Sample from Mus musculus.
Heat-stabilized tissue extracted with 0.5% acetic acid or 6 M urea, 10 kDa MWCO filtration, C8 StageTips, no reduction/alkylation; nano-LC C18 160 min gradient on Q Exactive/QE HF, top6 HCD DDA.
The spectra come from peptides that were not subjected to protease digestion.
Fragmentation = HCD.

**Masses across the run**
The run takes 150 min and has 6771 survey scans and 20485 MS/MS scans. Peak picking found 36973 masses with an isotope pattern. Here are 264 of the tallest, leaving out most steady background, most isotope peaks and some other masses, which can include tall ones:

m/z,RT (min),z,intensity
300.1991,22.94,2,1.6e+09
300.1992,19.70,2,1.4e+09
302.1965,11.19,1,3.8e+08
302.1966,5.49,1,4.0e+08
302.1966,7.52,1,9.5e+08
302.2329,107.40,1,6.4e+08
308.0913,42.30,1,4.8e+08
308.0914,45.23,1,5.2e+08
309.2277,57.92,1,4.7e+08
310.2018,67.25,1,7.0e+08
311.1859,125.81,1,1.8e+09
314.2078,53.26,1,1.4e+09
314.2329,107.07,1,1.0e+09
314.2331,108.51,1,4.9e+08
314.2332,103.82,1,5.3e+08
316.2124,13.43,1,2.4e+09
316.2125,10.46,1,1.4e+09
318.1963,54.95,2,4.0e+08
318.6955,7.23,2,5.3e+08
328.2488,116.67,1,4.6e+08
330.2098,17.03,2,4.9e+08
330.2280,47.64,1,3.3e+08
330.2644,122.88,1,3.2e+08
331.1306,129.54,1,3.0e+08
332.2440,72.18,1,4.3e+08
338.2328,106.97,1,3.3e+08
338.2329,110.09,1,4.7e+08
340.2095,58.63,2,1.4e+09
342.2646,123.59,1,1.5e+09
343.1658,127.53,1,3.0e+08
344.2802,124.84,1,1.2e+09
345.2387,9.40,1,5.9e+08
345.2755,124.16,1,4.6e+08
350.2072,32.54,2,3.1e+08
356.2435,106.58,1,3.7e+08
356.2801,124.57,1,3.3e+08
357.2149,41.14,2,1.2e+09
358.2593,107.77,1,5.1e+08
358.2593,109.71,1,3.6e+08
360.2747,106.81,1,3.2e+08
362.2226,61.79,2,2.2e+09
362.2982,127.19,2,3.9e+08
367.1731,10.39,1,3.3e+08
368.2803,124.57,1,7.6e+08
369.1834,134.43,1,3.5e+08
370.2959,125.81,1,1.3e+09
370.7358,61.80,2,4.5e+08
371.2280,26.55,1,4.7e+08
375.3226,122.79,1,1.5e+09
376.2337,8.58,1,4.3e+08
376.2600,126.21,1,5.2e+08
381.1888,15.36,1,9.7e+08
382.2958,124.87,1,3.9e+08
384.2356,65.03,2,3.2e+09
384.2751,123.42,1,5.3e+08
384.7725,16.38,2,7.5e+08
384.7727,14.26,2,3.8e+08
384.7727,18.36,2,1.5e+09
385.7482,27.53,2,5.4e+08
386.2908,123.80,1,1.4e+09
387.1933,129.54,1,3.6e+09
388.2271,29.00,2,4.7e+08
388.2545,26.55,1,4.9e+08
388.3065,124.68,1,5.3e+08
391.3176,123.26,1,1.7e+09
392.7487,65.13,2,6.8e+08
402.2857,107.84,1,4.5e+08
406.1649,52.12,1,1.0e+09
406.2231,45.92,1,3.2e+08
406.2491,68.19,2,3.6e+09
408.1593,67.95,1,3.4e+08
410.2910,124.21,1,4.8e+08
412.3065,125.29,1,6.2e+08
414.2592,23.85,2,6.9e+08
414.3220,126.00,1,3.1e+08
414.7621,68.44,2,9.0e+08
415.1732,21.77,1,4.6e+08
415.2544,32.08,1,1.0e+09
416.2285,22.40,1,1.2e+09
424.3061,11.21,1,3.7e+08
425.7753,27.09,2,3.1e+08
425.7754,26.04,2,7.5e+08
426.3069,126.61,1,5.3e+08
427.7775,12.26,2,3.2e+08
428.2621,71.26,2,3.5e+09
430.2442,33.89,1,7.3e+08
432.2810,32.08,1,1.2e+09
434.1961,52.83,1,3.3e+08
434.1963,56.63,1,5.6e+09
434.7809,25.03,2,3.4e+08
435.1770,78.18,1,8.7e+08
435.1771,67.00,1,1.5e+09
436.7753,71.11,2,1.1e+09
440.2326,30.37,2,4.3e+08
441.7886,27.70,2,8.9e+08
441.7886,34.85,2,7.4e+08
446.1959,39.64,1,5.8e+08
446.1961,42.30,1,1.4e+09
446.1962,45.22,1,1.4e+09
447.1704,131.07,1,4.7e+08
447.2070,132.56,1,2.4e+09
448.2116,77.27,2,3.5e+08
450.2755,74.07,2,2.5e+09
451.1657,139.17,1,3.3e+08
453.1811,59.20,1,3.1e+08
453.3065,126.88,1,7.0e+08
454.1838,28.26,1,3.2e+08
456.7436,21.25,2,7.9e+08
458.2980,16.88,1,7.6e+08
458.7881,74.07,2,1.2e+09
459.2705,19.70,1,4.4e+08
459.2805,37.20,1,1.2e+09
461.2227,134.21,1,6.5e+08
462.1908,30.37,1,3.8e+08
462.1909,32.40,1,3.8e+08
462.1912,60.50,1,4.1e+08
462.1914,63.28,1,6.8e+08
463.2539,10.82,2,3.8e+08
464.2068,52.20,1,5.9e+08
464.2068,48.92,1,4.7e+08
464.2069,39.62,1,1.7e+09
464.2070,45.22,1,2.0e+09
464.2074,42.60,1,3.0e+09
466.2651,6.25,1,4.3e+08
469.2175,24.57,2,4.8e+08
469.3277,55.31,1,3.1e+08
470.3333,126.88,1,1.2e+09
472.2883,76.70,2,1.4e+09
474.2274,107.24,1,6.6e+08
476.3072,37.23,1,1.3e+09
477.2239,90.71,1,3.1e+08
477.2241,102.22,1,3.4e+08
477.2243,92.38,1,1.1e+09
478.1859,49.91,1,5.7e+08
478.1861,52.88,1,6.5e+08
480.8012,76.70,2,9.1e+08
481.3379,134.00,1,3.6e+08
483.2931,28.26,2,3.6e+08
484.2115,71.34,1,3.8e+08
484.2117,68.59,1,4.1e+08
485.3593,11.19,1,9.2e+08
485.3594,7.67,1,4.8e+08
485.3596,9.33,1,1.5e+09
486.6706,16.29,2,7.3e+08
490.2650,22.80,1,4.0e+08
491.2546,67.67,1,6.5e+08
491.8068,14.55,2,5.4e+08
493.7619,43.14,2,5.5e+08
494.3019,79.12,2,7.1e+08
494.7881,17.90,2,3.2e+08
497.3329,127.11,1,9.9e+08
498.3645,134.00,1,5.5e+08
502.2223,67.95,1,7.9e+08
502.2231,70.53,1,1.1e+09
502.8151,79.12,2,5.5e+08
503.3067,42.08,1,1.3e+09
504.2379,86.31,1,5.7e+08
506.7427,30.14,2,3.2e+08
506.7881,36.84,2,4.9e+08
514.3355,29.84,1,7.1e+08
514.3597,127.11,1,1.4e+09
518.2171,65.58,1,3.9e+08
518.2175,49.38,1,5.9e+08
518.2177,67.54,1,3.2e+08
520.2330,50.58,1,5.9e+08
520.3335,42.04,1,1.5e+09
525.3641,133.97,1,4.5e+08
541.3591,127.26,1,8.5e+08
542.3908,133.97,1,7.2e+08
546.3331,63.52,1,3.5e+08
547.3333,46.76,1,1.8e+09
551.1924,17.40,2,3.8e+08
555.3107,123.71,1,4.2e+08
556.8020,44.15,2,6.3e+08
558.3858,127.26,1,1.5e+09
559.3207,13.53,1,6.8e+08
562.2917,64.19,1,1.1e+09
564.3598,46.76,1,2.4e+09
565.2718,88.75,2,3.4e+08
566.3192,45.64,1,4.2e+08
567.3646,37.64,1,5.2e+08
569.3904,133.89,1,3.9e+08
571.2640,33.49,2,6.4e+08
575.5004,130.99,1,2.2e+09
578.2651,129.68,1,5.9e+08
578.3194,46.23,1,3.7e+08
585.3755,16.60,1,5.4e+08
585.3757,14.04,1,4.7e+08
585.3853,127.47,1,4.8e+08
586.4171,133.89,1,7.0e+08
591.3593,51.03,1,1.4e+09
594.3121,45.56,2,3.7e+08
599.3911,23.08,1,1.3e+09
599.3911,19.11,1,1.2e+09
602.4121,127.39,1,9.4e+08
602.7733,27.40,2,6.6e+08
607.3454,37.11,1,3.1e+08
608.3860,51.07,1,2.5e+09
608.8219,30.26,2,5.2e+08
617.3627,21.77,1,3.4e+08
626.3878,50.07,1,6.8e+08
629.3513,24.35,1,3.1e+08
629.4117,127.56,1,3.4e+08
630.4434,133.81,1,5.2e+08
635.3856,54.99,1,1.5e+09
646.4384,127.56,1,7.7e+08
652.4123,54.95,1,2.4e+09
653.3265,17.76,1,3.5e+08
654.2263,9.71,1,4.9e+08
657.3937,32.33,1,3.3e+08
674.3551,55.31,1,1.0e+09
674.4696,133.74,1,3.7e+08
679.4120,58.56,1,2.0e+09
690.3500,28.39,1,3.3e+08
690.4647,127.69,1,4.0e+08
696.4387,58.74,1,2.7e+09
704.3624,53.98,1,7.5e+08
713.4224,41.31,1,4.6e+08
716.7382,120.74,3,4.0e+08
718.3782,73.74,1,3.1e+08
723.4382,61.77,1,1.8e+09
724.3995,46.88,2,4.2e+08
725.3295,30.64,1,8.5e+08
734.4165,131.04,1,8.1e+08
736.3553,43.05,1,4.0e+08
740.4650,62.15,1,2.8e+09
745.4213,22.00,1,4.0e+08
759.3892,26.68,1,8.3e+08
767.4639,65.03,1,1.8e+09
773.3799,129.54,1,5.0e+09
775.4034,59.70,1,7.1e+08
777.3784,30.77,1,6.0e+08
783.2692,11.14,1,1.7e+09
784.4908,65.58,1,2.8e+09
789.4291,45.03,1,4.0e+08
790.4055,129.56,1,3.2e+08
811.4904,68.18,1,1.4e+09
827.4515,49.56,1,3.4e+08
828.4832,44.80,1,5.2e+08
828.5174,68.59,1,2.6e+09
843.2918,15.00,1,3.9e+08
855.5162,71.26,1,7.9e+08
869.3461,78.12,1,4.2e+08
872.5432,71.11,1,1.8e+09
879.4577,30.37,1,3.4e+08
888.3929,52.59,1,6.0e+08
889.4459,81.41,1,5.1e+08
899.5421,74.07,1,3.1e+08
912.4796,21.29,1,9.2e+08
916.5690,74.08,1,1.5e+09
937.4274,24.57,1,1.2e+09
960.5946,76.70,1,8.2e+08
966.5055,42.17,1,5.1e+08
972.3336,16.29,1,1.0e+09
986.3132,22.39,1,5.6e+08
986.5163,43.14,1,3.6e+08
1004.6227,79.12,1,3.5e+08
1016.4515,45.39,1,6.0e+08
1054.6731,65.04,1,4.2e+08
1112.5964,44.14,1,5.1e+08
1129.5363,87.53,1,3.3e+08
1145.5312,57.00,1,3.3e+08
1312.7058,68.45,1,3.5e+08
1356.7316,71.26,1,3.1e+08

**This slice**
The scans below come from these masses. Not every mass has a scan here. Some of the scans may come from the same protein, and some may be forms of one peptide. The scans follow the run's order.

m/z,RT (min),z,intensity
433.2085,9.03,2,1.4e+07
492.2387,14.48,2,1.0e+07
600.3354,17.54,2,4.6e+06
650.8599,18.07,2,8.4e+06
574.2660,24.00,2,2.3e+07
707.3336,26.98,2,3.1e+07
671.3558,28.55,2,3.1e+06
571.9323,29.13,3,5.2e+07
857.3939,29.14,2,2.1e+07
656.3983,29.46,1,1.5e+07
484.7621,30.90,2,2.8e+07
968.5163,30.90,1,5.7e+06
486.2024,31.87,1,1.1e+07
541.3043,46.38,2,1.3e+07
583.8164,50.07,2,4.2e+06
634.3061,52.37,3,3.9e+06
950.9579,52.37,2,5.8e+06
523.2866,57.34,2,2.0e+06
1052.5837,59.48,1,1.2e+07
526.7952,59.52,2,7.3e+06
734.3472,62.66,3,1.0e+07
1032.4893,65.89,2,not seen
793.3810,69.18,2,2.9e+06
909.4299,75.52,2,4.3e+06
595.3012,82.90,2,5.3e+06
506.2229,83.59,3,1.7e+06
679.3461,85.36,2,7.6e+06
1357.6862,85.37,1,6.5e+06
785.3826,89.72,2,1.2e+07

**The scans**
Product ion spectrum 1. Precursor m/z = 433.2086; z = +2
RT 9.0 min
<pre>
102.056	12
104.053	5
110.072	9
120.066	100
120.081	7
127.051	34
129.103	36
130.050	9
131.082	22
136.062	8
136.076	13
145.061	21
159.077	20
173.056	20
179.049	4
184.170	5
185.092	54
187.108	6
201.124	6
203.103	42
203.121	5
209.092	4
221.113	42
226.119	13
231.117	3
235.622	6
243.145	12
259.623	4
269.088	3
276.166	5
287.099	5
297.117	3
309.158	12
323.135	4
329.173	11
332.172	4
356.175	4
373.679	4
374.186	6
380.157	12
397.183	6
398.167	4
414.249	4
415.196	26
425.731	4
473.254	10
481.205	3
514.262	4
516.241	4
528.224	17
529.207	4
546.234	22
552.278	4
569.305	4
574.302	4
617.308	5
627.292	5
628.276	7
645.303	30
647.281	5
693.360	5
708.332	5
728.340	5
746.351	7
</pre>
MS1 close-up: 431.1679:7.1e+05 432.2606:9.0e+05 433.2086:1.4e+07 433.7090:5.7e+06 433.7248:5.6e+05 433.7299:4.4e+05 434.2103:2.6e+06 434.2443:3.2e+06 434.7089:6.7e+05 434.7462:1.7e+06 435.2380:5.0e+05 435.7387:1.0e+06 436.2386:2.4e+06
Putative peptide: none found

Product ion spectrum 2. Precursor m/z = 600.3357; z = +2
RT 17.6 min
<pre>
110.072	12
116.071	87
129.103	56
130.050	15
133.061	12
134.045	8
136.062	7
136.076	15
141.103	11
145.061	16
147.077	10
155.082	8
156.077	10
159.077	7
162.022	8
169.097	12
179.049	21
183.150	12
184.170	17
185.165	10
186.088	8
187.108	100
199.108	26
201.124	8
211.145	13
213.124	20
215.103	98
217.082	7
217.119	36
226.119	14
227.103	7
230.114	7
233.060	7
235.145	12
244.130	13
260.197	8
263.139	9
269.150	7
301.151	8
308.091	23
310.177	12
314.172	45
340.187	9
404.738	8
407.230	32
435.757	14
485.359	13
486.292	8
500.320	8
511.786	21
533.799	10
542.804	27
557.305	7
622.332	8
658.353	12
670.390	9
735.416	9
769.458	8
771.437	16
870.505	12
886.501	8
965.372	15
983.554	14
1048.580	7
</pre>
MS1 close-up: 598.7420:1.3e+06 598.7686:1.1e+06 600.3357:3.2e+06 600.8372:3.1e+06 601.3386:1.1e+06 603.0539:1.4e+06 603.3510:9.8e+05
Putative peptide: DVVLDKANKTP [99%]
Fragment matches:
y1: 116.07
int. AN: 186.09
a2: 187.11
y2-H2O: 199.11
b2: 215.10
y2: 217.12
int. DK: 244.13
b3: 314.17
b10-H2O++: 533.80
b10++: 542.80
y8: 886.50
b9: 983.55

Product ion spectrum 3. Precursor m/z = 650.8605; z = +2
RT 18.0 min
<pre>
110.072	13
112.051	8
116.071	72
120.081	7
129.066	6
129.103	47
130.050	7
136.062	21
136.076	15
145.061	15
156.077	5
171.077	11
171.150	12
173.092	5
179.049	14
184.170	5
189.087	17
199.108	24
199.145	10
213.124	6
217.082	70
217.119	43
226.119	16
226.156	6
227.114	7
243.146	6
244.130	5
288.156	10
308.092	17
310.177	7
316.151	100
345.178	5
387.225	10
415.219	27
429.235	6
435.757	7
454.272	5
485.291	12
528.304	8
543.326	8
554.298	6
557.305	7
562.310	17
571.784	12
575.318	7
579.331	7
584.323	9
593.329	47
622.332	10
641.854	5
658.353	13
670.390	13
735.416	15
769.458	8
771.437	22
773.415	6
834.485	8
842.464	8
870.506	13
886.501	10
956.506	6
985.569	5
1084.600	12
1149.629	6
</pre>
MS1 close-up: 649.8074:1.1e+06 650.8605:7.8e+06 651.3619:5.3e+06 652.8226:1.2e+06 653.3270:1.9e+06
Compared with scan 2, the neutral mass is about 101.05 Da heavier. The peaks in common include that scan's y1, y2 and y8. Moved by the same mass, divided by the ion's charge: that scan's b2 to 316.15 (b3 here), b3 to 415.22 (b4 here), b9 to 1084.60 (b10 here), b10++ to 593.33 (b11++ here).
Putative peptide: TDVVLDKANKTP [99%]
Fragment matches:
y1: 116.07
int. VV-CO: 171.15
a2: 189.09
y2-H2O: 199.11
int. VV: 199.15
b2: 217.08
y2: 217.12
int. NK: 243.15
int. DK: 244.13
a3: 288.16
b3: 316.15
a4: 387.23
b4: 415.22
b5: 528.30
b11-H2O++: 584.32
b11++: 593.33
prec-H2O++: 641.85
y7: 773.42
b8: 842.46
y8: 886.50
b9: 956.51
y9: 985.57
b10: 1084.60

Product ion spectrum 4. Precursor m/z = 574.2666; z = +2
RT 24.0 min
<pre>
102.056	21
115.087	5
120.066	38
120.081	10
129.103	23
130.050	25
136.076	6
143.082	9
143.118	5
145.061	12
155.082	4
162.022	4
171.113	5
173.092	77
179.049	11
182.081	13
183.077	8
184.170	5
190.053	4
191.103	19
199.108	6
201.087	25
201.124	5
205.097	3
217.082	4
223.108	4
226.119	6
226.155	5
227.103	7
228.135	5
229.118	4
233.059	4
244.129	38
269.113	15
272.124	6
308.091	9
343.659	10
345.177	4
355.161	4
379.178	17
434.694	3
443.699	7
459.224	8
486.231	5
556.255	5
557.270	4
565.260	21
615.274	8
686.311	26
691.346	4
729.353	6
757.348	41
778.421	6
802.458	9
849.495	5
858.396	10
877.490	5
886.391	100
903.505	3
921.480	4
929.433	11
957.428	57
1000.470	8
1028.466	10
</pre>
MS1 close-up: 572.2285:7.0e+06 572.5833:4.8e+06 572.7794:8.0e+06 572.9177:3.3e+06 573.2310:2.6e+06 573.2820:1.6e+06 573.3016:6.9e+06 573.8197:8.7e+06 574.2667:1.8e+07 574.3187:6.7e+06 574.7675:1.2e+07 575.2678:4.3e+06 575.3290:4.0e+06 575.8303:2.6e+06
Putative peptide: [+42.0106]-SAEREAAEAAT [99%]
Fragment matches:
a1: 102.06
int. AA-CO: 115.09
y1: 120.07
b1: 130.05
int. AA: 143.08
a2: 173.09
b2-H2O: 183.08
y2: 191.10
b2: 201.09
y3-H2O: 244.13
int. EAA: 272.12
b6++: 343.66
b7++: 379.18
b8-H2O++: 434.69
b8++: 443.70
b4: 486.23
prec-H2O++: 565.26
b5: 615.27
b6: 686.31
a7: 729.35
b7: 757.35
a8: 858.40
b8: 886.39
y9-H2O: 929.43
b9: 957.43
y10-H2O: 1000.47
b10: 1028.47

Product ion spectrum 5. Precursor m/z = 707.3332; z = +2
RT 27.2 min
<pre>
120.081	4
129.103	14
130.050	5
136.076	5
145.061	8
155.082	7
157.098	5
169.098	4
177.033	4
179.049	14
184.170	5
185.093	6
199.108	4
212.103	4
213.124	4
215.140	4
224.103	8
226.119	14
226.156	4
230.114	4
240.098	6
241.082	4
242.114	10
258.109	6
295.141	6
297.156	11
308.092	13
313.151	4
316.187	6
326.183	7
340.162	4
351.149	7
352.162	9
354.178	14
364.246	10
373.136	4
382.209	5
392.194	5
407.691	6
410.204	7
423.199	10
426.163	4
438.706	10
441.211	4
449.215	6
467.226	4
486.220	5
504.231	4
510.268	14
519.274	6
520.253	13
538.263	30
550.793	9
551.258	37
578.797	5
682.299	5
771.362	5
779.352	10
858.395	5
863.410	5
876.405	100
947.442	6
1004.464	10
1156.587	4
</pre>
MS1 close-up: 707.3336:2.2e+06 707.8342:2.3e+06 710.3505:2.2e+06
Putative peptide: PSGPAGAPPMPGGPHS [99%]
Fragment matches:
int. SG: 145.06
int. GP: 155.08
a2: 157.10
int. PA: 169.10
b2: 185.09
int. PGG: 212.10
b3-H2O: 224.10
int. GPA: 226.12
b3: 242.11
int. PAGA: 297.16
int. SGPA: 313.15
y3: 340.16
a5: 382.21
b5-H2O: 392.19
b5: 410.20
y9++: 438.71
b6-H2O: 449.22
b6: 467.23
a7: 510.27
b7-H2O: 520.25
b7: 538.26
y6: 551.26
y7: 682.30
y8: 779.35
y9-H2O: 858.40
b10: 863.41
y9: 876.41
y10: 947.44
y11: 1004.46

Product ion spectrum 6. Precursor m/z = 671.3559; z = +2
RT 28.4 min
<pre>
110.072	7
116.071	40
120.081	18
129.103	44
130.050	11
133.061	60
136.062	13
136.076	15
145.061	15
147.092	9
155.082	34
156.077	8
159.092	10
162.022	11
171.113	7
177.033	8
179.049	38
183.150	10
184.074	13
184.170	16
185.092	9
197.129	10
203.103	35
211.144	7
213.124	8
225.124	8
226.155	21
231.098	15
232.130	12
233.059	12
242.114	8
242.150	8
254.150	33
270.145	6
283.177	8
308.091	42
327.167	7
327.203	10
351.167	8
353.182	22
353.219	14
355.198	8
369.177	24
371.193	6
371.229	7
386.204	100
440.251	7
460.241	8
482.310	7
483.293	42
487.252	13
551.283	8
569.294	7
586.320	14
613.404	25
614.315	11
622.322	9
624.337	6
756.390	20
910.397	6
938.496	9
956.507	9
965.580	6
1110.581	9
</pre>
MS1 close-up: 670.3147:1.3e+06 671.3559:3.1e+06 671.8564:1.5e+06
Putative peptide: [+42.0106]-SKLSQPATTPGVN [98%]
Fragment matches:
b1: 130.05
y1: 133.06
y2: 232.13
int. PGV: 254.15
int. PAT: 270.15
b3-H2O: 353.22
int. TPGV: 355.20
y4-NH3: 369.18
int. PATT: 371.19
b3: 371.23
y4: 386.20
b4-H2O: 440.25
y5: 487.25
b5-NH3: 569.29
b5: 586.32
y8: 756.39
b9-H2O: 938.50
b9: 956.51
b11: 1110.58

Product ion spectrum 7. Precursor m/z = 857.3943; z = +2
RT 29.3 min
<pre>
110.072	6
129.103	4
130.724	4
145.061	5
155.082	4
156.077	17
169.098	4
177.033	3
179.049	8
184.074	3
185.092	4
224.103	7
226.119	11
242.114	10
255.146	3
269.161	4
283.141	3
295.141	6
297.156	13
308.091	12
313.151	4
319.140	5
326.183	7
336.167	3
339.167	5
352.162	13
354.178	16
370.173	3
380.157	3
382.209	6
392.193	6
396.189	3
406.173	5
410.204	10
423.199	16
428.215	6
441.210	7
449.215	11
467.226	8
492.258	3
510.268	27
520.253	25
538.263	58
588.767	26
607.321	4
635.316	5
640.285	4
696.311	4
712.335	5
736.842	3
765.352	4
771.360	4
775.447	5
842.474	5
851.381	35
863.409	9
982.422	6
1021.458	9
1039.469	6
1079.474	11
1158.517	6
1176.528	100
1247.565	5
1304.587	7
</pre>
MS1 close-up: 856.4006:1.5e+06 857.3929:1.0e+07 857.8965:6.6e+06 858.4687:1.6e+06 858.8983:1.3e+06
Against scan 5, the neutral mass is about 300.12 Da heavier. Shared peaks include that scan's b2, b3, b5, b6, b7 and b10. Shifted by that mass: that scan's y3 to 640.29 (y5 here), y6 to 851.38 (y8 here), y7 to 982.42 (y9 here), y8 to 1079.47 (y10 here), y9 to 1176.53 (y11 here).
Putative peptide: PSGPAGAPPMPGGPHSYH [99%]
Fragment matches:
immonium H: 110.07
int. SG: 145.06
int. GP: 155.08
y1: 156.08
int. PA: 169.10
b2: 185.09
b3-H2O: 224.10
int. GPA: 226.12
b3: 242.11
int. GPAG: 283.14
int. PAGA: 297.16
int. SGPA: 313.15
y2: 319.14
b4: 339.17
a5: 382.21
b5-H2O: 392.19
y3: 406.17
b5: 410.20
b6-H2O: 449.22
b6: 467.23
a7: 510.27
b7-H2O: 520.25
b7: 538.26
y11++: 588.77
a8: 607.32
b8: 635.32
y5: 640.29
y15++: 736.84
y16++: 765.35
y8: 851.38
b10: 863.41
y9: 982.42
y10: 1079.47
y11-H2O: 1158.52
y11: 1176.53
y12: 1247.57
y13: 1304.59

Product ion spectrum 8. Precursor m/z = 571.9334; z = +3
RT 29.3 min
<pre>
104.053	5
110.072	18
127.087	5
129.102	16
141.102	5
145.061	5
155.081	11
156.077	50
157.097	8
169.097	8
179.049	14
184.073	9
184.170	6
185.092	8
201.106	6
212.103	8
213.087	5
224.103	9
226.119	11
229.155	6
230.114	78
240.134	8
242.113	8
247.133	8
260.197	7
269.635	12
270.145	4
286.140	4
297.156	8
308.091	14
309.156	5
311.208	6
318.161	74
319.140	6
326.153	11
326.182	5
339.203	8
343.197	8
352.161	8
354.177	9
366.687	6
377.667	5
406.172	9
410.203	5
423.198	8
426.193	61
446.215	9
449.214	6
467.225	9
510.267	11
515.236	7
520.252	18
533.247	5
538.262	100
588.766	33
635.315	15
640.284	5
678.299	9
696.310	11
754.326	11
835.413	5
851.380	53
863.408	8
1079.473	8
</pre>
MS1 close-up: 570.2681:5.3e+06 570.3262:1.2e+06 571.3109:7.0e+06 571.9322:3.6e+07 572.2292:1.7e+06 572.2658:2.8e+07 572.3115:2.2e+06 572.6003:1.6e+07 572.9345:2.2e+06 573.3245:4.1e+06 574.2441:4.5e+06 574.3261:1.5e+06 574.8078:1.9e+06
The same neutral mass as scan 7, at another charge and at about the same time. Recurring here: that scan's b10, y1, y2, y3, y5, y8, y10 and y11++.
Putative peptide: PSGPAGAPPMPGGPHSYH [99%]
Fragment matches:
immonium M: 104.05
immonium H: 110.07
int. GP-CO: 127.09
int. PA-CO: 141.10
int. SG: 145.06
int. GP: 155.08
y1: 156.08
a2: 157.10
int. PA: 169.10
b2: 185.09
int. PGG: 212.10
b3-H2O: 224.10
int. GPA: 226.12
b3: 242.11
int. PAGA: 297.16
int. PGGP: 309.16
y2: 319.14
int. PPM: 326.15
y7++: 377.67
y3: 406.17
b5: 410.20
y8++: 426.19
int. PGGPH: 446.22
b6-H2O: 449.21
b6: 467.23
a7: 510.27
b7-H2O: 520.25
int. PGGPHS: 533.25
b7: 538.26
y11++: 588.77
b8: 635.32
y5: 640.28
y7: 754.33
a10: 835.41
y8: 851.38
b10: 863.41
y10: 1079.47

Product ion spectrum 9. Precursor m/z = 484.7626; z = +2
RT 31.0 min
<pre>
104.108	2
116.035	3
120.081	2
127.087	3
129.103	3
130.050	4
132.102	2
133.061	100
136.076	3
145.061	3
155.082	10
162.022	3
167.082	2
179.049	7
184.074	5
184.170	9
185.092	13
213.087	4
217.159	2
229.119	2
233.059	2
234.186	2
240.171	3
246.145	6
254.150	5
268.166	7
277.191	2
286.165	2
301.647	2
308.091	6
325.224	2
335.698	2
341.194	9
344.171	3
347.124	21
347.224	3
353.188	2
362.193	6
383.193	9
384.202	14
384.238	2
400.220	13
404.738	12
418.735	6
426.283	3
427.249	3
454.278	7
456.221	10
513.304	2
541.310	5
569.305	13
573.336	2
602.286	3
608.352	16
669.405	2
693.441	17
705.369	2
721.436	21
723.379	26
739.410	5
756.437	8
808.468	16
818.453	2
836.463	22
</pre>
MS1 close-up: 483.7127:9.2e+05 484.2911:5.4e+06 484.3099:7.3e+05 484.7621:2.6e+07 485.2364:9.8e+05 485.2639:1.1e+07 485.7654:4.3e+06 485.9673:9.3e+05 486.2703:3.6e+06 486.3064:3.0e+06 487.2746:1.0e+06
Putative peptide: DPSRLPGIN [99%]
Fragment matches:
y1-NH3: 116.04
int. PG-CO: 127.09
y1: 133.06
int. PG: 155.08
a2: 185.09
b2: 213.09
y2-NH3: 229.12
y2: 246.15
int. LPG: 268.17
int. PSR: 341.19
b7-H2O++: 353.19
b7++: 362.19
y4-NH3: 383.19
y4: 400.22
b8++: 418.74
y8++: 427.25
int. PSRL: 454.28
b4: 456.22
y5: 513.30
a5: 541.31
b5: 569.31
int. PSRLPG: 608.35
y6: 669.41
b7-H2O: 705.37
b7: 723.38
y7-NH3: 739.41
y7: 756.44
a8: 808.47
b8-H2O: 818.45
b8: 836.46

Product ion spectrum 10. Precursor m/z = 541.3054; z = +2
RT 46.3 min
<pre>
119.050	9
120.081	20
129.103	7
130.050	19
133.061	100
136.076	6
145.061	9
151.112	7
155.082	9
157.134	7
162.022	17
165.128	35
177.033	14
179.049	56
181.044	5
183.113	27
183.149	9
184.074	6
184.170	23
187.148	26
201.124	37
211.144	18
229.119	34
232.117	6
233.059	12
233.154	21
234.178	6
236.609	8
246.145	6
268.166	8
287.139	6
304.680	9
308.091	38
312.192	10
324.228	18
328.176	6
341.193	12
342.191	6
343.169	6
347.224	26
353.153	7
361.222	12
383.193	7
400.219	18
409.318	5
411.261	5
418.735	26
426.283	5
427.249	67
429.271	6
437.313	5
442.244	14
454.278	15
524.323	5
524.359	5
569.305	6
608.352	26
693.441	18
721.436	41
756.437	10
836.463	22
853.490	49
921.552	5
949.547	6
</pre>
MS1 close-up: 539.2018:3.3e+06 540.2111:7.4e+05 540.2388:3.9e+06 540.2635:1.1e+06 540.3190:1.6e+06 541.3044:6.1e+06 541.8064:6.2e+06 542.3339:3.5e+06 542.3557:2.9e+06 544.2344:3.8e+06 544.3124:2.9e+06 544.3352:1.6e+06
Against scan 9, the neutral mass is about 113.09 Da heavier. Shared peaks include that scan's y1, y2, y4, y7 and y8++. Shifted by that mass, divided by the ion's charge: that scan's b4 to 569.31 (b5 here), b7 to 836.46 (b8 here), b7++ to 418.74 (b8++ here), b8 to 949.55 (b9 here).
Putative peptide: LDPSRLPGIN [99%]
Fragment matches:
y1: 133.06
a2: 201.12
b2: 229.12
y2: 246.15
int. LPG: 268.17
int. PSR: 341.19
y4-NH3: 383.19
y4: 400.22
b8++: 418.74
y8++: 427.25
int. PSRL: 454.28
b5: 569.31
int. PSRLPG: 608.35
y7: 756.44
b8: 836.46
y8: 853.49
a9: 921.55
b9: 949.55

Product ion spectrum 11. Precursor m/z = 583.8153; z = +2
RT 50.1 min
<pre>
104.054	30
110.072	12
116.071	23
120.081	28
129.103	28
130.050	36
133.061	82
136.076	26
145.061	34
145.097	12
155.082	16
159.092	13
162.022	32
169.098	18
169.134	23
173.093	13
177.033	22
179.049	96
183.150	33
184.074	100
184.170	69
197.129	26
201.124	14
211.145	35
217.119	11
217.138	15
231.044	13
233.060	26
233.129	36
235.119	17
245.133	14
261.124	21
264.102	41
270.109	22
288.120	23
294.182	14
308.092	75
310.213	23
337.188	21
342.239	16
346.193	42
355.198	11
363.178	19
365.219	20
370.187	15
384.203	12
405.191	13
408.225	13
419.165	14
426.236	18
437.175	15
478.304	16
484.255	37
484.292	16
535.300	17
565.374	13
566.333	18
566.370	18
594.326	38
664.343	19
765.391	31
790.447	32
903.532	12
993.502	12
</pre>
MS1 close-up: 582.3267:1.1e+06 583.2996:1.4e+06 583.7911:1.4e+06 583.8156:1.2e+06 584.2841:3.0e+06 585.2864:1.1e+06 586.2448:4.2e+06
Putative peptide: PASVAPAPVLMN [99%]
Fragment matches:
immonium M: 104.05
y1: 133.06
b2: 169.10
y2: 264.10
b4-H2O: 337.19
b4: 355.20
b5-H2O: 408.23
b5: 426.24
a7: 566.33
b7: 594.33
b9: 790.45
b10: 903.53

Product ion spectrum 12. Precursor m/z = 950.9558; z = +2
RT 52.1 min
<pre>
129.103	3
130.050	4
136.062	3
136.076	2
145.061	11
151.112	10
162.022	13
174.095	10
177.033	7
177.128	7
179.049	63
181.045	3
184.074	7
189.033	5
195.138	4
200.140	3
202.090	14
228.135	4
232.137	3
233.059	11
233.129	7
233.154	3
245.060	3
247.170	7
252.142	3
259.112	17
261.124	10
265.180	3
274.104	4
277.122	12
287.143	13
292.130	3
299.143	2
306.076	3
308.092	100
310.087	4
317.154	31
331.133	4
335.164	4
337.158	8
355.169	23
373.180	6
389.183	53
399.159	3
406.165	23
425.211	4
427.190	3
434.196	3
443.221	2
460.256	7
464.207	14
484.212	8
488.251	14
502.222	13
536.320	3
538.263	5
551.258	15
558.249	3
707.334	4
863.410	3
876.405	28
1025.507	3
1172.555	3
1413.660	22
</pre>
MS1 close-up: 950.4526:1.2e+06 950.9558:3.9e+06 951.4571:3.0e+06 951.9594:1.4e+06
Relative to scan 5, this peptide measures about 487.25 Da heavier. Shared peaks include scan 5's y6 and y9. Shifted by that mass: that scan's b7 to 1025.51 (b11 here).
Putative peptide: PYQVPSGPAGAPPMPGGPHS [90%]
Fragment matches:
immonium Y: 136.08
a2: 233.13
b2: 261.12
b3: 389.18
a4: 460.26
b4: 488.25
y6: 551.26
y16++: 707.33
y9: 876.41
b11: 1025.51
y13: 1172.56
y16: 1413.66

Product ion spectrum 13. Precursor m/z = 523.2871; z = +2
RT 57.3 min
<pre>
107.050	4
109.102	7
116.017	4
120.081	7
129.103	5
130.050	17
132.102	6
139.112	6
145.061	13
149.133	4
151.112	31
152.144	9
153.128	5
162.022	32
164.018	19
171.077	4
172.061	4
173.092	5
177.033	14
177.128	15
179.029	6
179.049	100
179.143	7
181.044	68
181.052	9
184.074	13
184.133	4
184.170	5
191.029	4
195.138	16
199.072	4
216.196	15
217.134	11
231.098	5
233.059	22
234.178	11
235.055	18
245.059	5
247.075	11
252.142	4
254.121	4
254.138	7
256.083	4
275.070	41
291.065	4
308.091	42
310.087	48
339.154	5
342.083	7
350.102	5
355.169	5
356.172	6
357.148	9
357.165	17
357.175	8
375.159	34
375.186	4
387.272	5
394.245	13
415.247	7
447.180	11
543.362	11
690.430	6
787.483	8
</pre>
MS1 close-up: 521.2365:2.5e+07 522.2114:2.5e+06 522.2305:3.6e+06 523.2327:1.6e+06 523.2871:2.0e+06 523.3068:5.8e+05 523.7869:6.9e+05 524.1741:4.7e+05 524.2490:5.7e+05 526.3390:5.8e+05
Putative peptide: EEPFGVIVR [90%]
Fragment matches:
immonium F: 120.08
a2: 231.10
y3: 387.27
y7++: 394.25
y5: 543.36
y6: 690.43
y7: 787.48

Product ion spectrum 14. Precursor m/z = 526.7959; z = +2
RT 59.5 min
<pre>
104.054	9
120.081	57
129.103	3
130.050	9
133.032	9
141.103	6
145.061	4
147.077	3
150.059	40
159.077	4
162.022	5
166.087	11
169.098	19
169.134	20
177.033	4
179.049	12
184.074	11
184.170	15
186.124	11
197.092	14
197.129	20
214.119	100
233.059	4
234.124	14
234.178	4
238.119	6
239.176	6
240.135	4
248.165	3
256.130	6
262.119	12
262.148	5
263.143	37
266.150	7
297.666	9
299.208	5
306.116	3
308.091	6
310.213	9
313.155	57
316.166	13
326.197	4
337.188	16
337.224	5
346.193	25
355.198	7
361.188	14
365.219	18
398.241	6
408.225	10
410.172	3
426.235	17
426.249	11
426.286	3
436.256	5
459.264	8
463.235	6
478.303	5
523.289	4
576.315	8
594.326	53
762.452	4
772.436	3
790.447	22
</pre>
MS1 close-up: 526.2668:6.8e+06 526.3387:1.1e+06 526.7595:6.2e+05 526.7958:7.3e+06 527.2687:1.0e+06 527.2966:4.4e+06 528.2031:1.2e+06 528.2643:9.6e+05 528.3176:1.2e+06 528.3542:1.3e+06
Against scan 11, the neutral mass is about 114.04 Da lighter. The peaks in common include that scan's b2, b4, b5, b7 and b9. Shifted by that mass: scan 11's y2 to 150.06 (y1 here).
Putative peptide: PASVAPAPVLM [99%]
Fragment matches:
immonium M: 104.05
a2: 141.10
y1: 150.06
b2: 169.10
b3-H2O: 238.12
int. APA: 240.14
b3: 256.13
y2: 263.14
int. PAP: 266.15
int. PVL: 310.21
b4-H2O: 337.19
b4: 355.20
int. PAPV: 365.22
a5: 398.24
b5-H2O: 408.23
b5: 426.24
y4: 459.26
int. PAPVL: 478.30
b6: 523.29
b7-H2O: 576.32
b7: 594.33
a9: 762.45
b9-H2O: 772.44
b9: 790.45

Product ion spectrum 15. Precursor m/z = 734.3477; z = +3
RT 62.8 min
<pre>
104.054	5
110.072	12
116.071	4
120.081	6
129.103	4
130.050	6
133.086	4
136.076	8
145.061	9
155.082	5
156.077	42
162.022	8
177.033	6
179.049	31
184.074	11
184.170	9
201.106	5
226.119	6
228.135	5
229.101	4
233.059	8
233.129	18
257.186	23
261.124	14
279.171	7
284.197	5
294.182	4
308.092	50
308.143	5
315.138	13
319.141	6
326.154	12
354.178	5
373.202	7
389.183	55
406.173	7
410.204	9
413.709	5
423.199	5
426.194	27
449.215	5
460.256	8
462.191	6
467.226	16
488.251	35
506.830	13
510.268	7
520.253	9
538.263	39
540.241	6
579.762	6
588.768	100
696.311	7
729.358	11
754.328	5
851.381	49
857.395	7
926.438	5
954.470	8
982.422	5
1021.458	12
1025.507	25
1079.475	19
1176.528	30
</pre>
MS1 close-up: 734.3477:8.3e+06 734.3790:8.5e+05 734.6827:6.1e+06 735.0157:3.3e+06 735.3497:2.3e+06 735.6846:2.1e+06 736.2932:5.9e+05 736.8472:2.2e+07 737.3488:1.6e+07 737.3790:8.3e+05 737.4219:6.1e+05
Relative to scan 12, this peptide measures about 300.12 Da heavier. Recurring here: that scan's b2, b3, b4 and b11. Moved by the same mass, divided by the ion's charge: that scan's y6 to 851.38 (y8 here), y9 to 1176.53 (y11 here), y16++ to 857.40 (y18++ here).
Putative peptide: PYQVPSGPAGAPPMPGGPHSYH [99%]
Fragment matches:
immonium M: 104.05
immonium H: 110.07
immonium Y: 136.08
int. SG: 145.06
int. GP: 155.08
y1: 156.08
int. PM-CO: 201.11
int. GPA: 226.12
int. QV: 228.14
int. PM: 229.10
a2: 233.13
b2: 261.12
y2: 319.14
int. PPM: 326.15
b3: 389.18
y3: 406.17
int. PSGPA: 410.20
y8++: 426.19
a4: 460.26
int. PSGPAG: 467.23
b4: 488.25
y10++: 540.24
y11-H2O++: 579.76
y11++: 588.77
b7: 729.36
y7: 754.33
y8: 851.38
y18++: 857.40
b10: 954.47
y9: 982.42
b11: 1025.51
y10: 1079.48
y11: 1176.53

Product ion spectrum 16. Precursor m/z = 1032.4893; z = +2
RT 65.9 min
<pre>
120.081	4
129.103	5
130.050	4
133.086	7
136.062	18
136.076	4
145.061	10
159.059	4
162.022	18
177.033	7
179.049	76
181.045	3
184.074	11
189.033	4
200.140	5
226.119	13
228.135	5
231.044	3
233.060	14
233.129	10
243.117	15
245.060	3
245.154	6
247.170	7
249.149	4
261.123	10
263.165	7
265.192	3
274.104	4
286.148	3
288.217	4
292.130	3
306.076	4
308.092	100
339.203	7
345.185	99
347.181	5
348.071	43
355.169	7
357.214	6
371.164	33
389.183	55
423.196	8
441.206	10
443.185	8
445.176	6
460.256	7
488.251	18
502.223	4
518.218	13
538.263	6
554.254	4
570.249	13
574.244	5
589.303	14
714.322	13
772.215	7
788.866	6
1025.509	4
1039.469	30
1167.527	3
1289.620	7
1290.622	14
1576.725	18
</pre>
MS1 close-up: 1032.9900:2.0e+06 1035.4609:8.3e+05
Against scan 15, the neutral mass is about 137.06 Da lighter. Shared peaks include that scan's b2, b3, b4 and b11. Shifted by that mass, divided by the ion's charge: scan 15's y8 to 714.32 (y7 here), y11 to 1039.47 (y10 here), y18++ to 788.87 (y17++ here).
Putative peptide: PYQVPSGPAGAPPMPGGPHSY [90%]
Fragment matches:
immonium Y: 136.08
int. GPA: 226.12
a2: 233.13
b2-H2O: 243.12
b2: 261.12
b3: 389.18
a4: 460.26
b4: 488.25
y7: 714.32
y17++: 788.87
b11: 1025.51
y10: 1039.47
y12: 1167.53
y17: 1576.73

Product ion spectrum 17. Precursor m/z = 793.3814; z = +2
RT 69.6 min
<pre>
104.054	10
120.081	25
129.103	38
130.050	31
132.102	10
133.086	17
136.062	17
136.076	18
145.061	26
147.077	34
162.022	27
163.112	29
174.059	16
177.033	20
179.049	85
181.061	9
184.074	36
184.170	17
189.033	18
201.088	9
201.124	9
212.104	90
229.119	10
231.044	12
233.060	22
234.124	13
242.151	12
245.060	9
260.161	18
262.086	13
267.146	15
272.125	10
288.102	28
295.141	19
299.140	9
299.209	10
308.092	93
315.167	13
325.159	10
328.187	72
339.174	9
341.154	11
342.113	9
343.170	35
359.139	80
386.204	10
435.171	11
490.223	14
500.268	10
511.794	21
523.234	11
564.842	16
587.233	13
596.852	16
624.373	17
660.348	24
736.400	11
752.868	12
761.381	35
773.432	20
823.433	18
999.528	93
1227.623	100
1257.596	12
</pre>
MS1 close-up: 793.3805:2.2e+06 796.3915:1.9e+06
Putative peptide: PNM[+15.9949]PMPELPRPYGA [90%]
Fragment matches:
immonium M: 104.05
immonium Y: 136.08
y2: 147.08
b2: 212.10
b3-CH4SO: 295.14
b3-NH3: 342.11
b3: 359.14
y9++: 500.27
b5-CH4SO: 523.23
b5: 587.23
y6: 660.35
prec-CH4SO++: 761.38
y7: 773.43
y9: 999.53
y11: 1227.62

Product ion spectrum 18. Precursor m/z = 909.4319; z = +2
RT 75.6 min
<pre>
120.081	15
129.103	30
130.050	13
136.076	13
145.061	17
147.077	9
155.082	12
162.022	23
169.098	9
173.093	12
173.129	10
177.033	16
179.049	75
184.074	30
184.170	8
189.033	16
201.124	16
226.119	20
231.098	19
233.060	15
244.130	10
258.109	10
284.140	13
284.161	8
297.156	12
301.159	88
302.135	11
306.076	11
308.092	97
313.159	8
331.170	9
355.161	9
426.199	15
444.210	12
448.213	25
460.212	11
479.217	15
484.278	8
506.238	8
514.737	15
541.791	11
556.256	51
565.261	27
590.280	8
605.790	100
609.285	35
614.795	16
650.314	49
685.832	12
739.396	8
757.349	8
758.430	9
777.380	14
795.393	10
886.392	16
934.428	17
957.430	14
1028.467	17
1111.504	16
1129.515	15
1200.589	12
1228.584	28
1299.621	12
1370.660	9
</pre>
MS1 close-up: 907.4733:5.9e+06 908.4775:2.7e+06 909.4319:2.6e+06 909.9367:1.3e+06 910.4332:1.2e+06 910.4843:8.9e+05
Relative to scan 4, this peptide measures about 670.33 Da heavier. The peaks in common include scan 4's b1, b7, b8, b9 and b10.
Putative peptide: [+42.0106]-SAEREAAEAATVAAATEAG [99%]
Fragment matches:
b1: 130.05
y2: 147.08
a2: 173.09
int. AAT-H2O: 226.12
int. AAT: 244.13
y3-H2O: 258.11
a3: 302.14
b9++: 479.22
b10++: 514.74
b11-H2O++: 556.26
b11++: 565.26
y7: 590.28
b12-H2O++: 605.79
b12++: 614.80
b13++: 650.31
b14++: 685.83
b7: 757.35
b8: 886.39
b9: 957.43
b10: 1028.47
b11-H2O: 1111.50
b11: 1129.52
a12: 1200.59
b12: 1228.58
b13: 1299.62
b14: 1370.66

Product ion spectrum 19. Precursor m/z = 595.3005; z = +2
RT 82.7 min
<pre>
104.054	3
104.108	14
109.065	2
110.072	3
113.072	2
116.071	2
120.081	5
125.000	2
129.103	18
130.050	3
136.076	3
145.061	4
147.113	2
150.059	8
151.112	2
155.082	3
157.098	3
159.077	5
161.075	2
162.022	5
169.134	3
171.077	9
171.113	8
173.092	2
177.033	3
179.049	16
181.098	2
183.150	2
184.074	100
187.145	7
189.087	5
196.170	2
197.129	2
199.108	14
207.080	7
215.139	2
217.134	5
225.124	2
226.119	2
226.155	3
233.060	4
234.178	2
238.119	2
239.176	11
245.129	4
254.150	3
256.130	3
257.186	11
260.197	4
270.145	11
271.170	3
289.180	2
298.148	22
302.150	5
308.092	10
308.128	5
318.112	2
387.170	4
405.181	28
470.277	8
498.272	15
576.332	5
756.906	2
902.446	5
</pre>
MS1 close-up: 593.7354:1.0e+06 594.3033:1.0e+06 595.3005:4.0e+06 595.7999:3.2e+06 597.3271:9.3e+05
Putative peptide: STVPFGPVPTGM [99%]
Fragment matches:
immonium M: 104.05
immonium F: 120.08
y1: 150.06
b2-H2O: 171.08
b2: 189.09
y2: 207.08
b3-H2O: 270.15
y3: 308.13
y4-H2O: 387.17
y4: 405.18
y9: 902.45

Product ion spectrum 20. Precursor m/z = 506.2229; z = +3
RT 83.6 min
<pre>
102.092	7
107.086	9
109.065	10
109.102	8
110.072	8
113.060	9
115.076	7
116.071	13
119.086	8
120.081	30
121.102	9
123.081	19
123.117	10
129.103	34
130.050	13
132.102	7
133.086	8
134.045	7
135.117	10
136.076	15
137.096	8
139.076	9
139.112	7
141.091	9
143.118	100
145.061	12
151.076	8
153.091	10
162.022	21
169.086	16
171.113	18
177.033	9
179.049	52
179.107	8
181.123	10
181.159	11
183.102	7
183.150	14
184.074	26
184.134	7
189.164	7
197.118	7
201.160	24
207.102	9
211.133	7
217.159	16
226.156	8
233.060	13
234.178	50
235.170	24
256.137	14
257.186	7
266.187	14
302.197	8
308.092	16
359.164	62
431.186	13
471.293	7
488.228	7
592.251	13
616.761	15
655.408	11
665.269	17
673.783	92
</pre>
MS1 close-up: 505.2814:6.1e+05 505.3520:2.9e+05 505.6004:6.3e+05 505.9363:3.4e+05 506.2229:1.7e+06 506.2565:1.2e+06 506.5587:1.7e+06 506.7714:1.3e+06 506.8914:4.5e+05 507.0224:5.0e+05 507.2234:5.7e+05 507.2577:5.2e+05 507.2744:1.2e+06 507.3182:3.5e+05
Putative peptide: unidentified

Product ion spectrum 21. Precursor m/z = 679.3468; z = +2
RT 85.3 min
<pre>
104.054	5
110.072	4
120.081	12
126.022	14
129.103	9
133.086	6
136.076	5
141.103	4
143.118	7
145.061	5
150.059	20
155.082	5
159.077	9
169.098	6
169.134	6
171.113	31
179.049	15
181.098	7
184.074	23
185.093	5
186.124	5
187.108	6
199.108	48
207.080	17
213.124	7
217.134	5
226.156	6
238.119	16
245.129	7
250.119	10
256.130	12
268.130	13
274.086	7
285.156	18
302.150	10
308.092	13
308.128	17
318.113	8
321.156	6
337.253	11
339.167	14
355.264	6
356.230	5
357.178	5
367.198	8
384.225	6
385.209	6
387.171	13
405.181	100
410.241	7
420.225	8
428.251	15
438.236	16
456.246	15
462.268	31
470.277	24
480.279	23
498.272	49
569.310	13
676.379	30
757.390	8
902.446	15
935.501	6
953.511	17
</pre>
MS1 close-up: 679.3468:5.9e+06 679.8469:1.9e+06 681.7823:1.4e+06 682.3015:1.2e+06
Relative to scan 19, the neutral mass is about 168.09 Da heavier. The peaks in common include that scan's y1, y2, y3, y4 and y9. Moved by the same mass: that scan's b2 to 357.18 (b4 here).
Putative peptide: APSTVPFGPVPTGM [99%]
Fragment matches:
immonium M: 104.05
immonium F: 120.08
a2: 141.10
y1: 150.06
b2: 169.10
y2: 207.08
b3-H2O: 238.12
b3: 256.13
int. PFG: 302.15
y3: 308.13
b4-H2O: 339.17
b4: 357.18
int. PSTV: 385.21
y4-H2O: 387.17
y4: 405.18
a5: 428.25
b5-H2O: 438.24
b5: 456.25
int. PFGPV: 498.27
b8: 757.39
y9: 902.45
b10-H2O: 935.50
b10: 953.51

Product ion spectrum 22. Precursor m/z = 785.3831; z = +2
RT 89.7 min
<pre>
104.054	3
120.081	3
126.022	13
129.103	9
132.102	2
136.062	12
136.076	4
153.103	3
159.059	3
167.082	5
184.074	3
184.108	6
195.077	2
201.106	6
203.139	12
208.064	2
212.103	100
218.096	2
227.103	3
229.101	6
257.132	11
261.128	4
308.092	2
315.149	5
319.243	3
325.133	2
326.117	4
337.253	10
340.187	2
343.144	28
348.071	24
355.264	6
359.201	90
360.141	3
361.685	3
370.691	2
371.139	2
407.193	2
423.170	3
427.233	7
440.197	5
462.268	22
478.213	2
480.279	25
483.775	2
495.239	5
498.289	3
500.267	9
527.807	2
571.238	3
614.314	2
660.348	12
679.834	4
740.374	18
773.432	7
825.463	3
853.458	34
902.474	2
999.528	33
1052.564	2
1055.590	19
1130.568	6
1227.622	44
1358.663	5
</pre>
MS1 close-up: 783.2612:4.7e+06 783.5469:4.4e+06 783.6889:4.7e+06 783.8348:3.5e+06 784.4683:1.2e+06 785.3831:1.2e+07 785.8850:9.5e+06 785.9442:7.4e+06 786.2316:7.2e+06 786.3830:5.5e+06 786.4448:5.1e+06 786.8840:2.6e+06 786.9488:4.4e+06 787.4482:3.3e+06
Relative to scan 17, this peptide measures about 16.00 Da lighter. The peaks in common include scan 17's b2, y6, y7, y9, y9++ and y11. Moved by the same mass: that scan's b3 to 343.14, b5 to 571.24.
Putative peptide: PNMPMPELPRPYGA [99%]
Fragment matches:
immonium M: 104.05
immonium Y: 136.08
a2: 184.11
b2-NH3: 195.08
int. MP-CO: 201.11
b2: 212.10
int. PE: 227.10
int. MP: 229.10
a3: 315.15
b3-H2O: 325.13
b3-NH3: 326.12
int. PEL: 340.19
b3: 343.14
int. MPM: 360.14
y4: 407.19
b4-NH3: 423.17
b4: 440.20
y9++: 500.27
b5: 571.24
y11++: 614.31
y6: 660.35
y12++: 679.83
y7: 773.43
y8: 902.47
y9: 999.53
y10: 1130.57
y11: 1227.62
y12: 1358.66

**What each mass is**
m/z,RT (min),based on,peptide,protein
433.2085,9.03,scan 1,unlabelled,-
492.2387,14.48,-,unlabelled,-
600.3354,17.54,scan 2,DVVLDKANKTP,Eif4g1
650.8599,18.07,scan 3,TDVVLDKANKTP,Eif4g1
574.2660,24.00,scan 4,[+42.0106]-SAEREAAEAAT,Vat1
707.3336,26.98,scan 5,PSGPAGAPPMPGGPHS,Mapk1ip1l
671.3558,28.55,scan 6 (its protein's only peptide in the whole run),[+42.0106]-SKLSQPATTPGVN,Cebpg (rests on one peptide)
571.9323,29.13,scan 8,PSGPAGAPPMPGGPHSYH,Mapk1ip1l
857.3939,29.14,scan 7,PSGPAGAPPMPGGPHSYH,Mapk1ip1l
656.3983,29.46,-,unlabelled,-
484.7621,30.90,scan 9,DPSRLPGIN,Eif4g1
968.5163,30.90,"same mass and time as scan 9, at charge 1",DPSRLPGIN,Eif4g1
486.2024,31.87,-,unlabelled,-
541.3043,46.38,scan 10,LDPSRLPGIN,Eif4g1
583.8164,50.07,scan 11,PASVAPAPVLMN,Eif4g1
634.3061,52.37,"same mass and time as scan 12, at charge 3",PYQVPSGPAGAPPMPGGPHS,Mapk1ip1l
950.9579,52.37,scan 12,PYQVPSGPAGAPPMPGGPHS,Mapk1ip1l
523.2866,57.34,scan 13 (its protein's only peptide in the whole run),EEPFGVIVR,Gaa (rests on one peptide)
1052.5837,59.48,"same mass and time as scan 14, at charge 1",PASVAPAPVLM,Eif4g1
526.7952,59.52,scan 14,PASVAPAPVLM,Eif4g1
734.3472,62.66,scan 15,PYQVPSGPAGAPPMPGGPHSYH,Mapk1ip1l
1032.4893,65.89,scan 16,PYQVPSGPAGAPPMPGGPHSY,Mapk1ip1l
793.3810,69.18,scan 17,PNM[+15.9949]PMPELPRPYGA,Mapk1ip1l
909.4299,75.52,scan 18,[+42.0106]-SAEREAAEAATVAAATEAG,Vat1
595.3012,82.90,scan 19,STVPFGPVPTGM,Mapk1ip1l
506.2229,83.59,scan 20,unlabelled,-
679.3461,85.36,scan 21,APSTVPFGPVPTGM,Mapk1ip1l
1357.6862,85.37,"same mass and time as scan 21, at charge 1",APSTVPFGPVPTGM,Mapk1ip1l
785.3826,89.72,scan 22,PNMPMPELPRPYGA,Mapk1ip1l

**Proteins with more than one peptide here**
- Scans 2, 3, 9, 10, 11 and 14: 6 peptides of Eukaryotic translation initiation factor 4 gamma 1 (Eif4g1, Q6NZJ6). These scans cover residues 162-173, 641-652 and 656-665 of its 1600 residues.
- Scans 4 and 18: 2 peptides of Synaptic vesicle membrane protein VAT-1 homolog (Vat1, Q62465). These scans cover residues 2-20 of its 406 residues.
- Scans 5, 7, 8, 12, 15, 16, 17, 19, 21 and 22: 8 peptides of MAPK-interacting and spindle-stabilizing protein-like (Mapk1ip1l, Q8BH93). These scans cover residues 59-72, 120-133 and 221-242 of its 242 residues.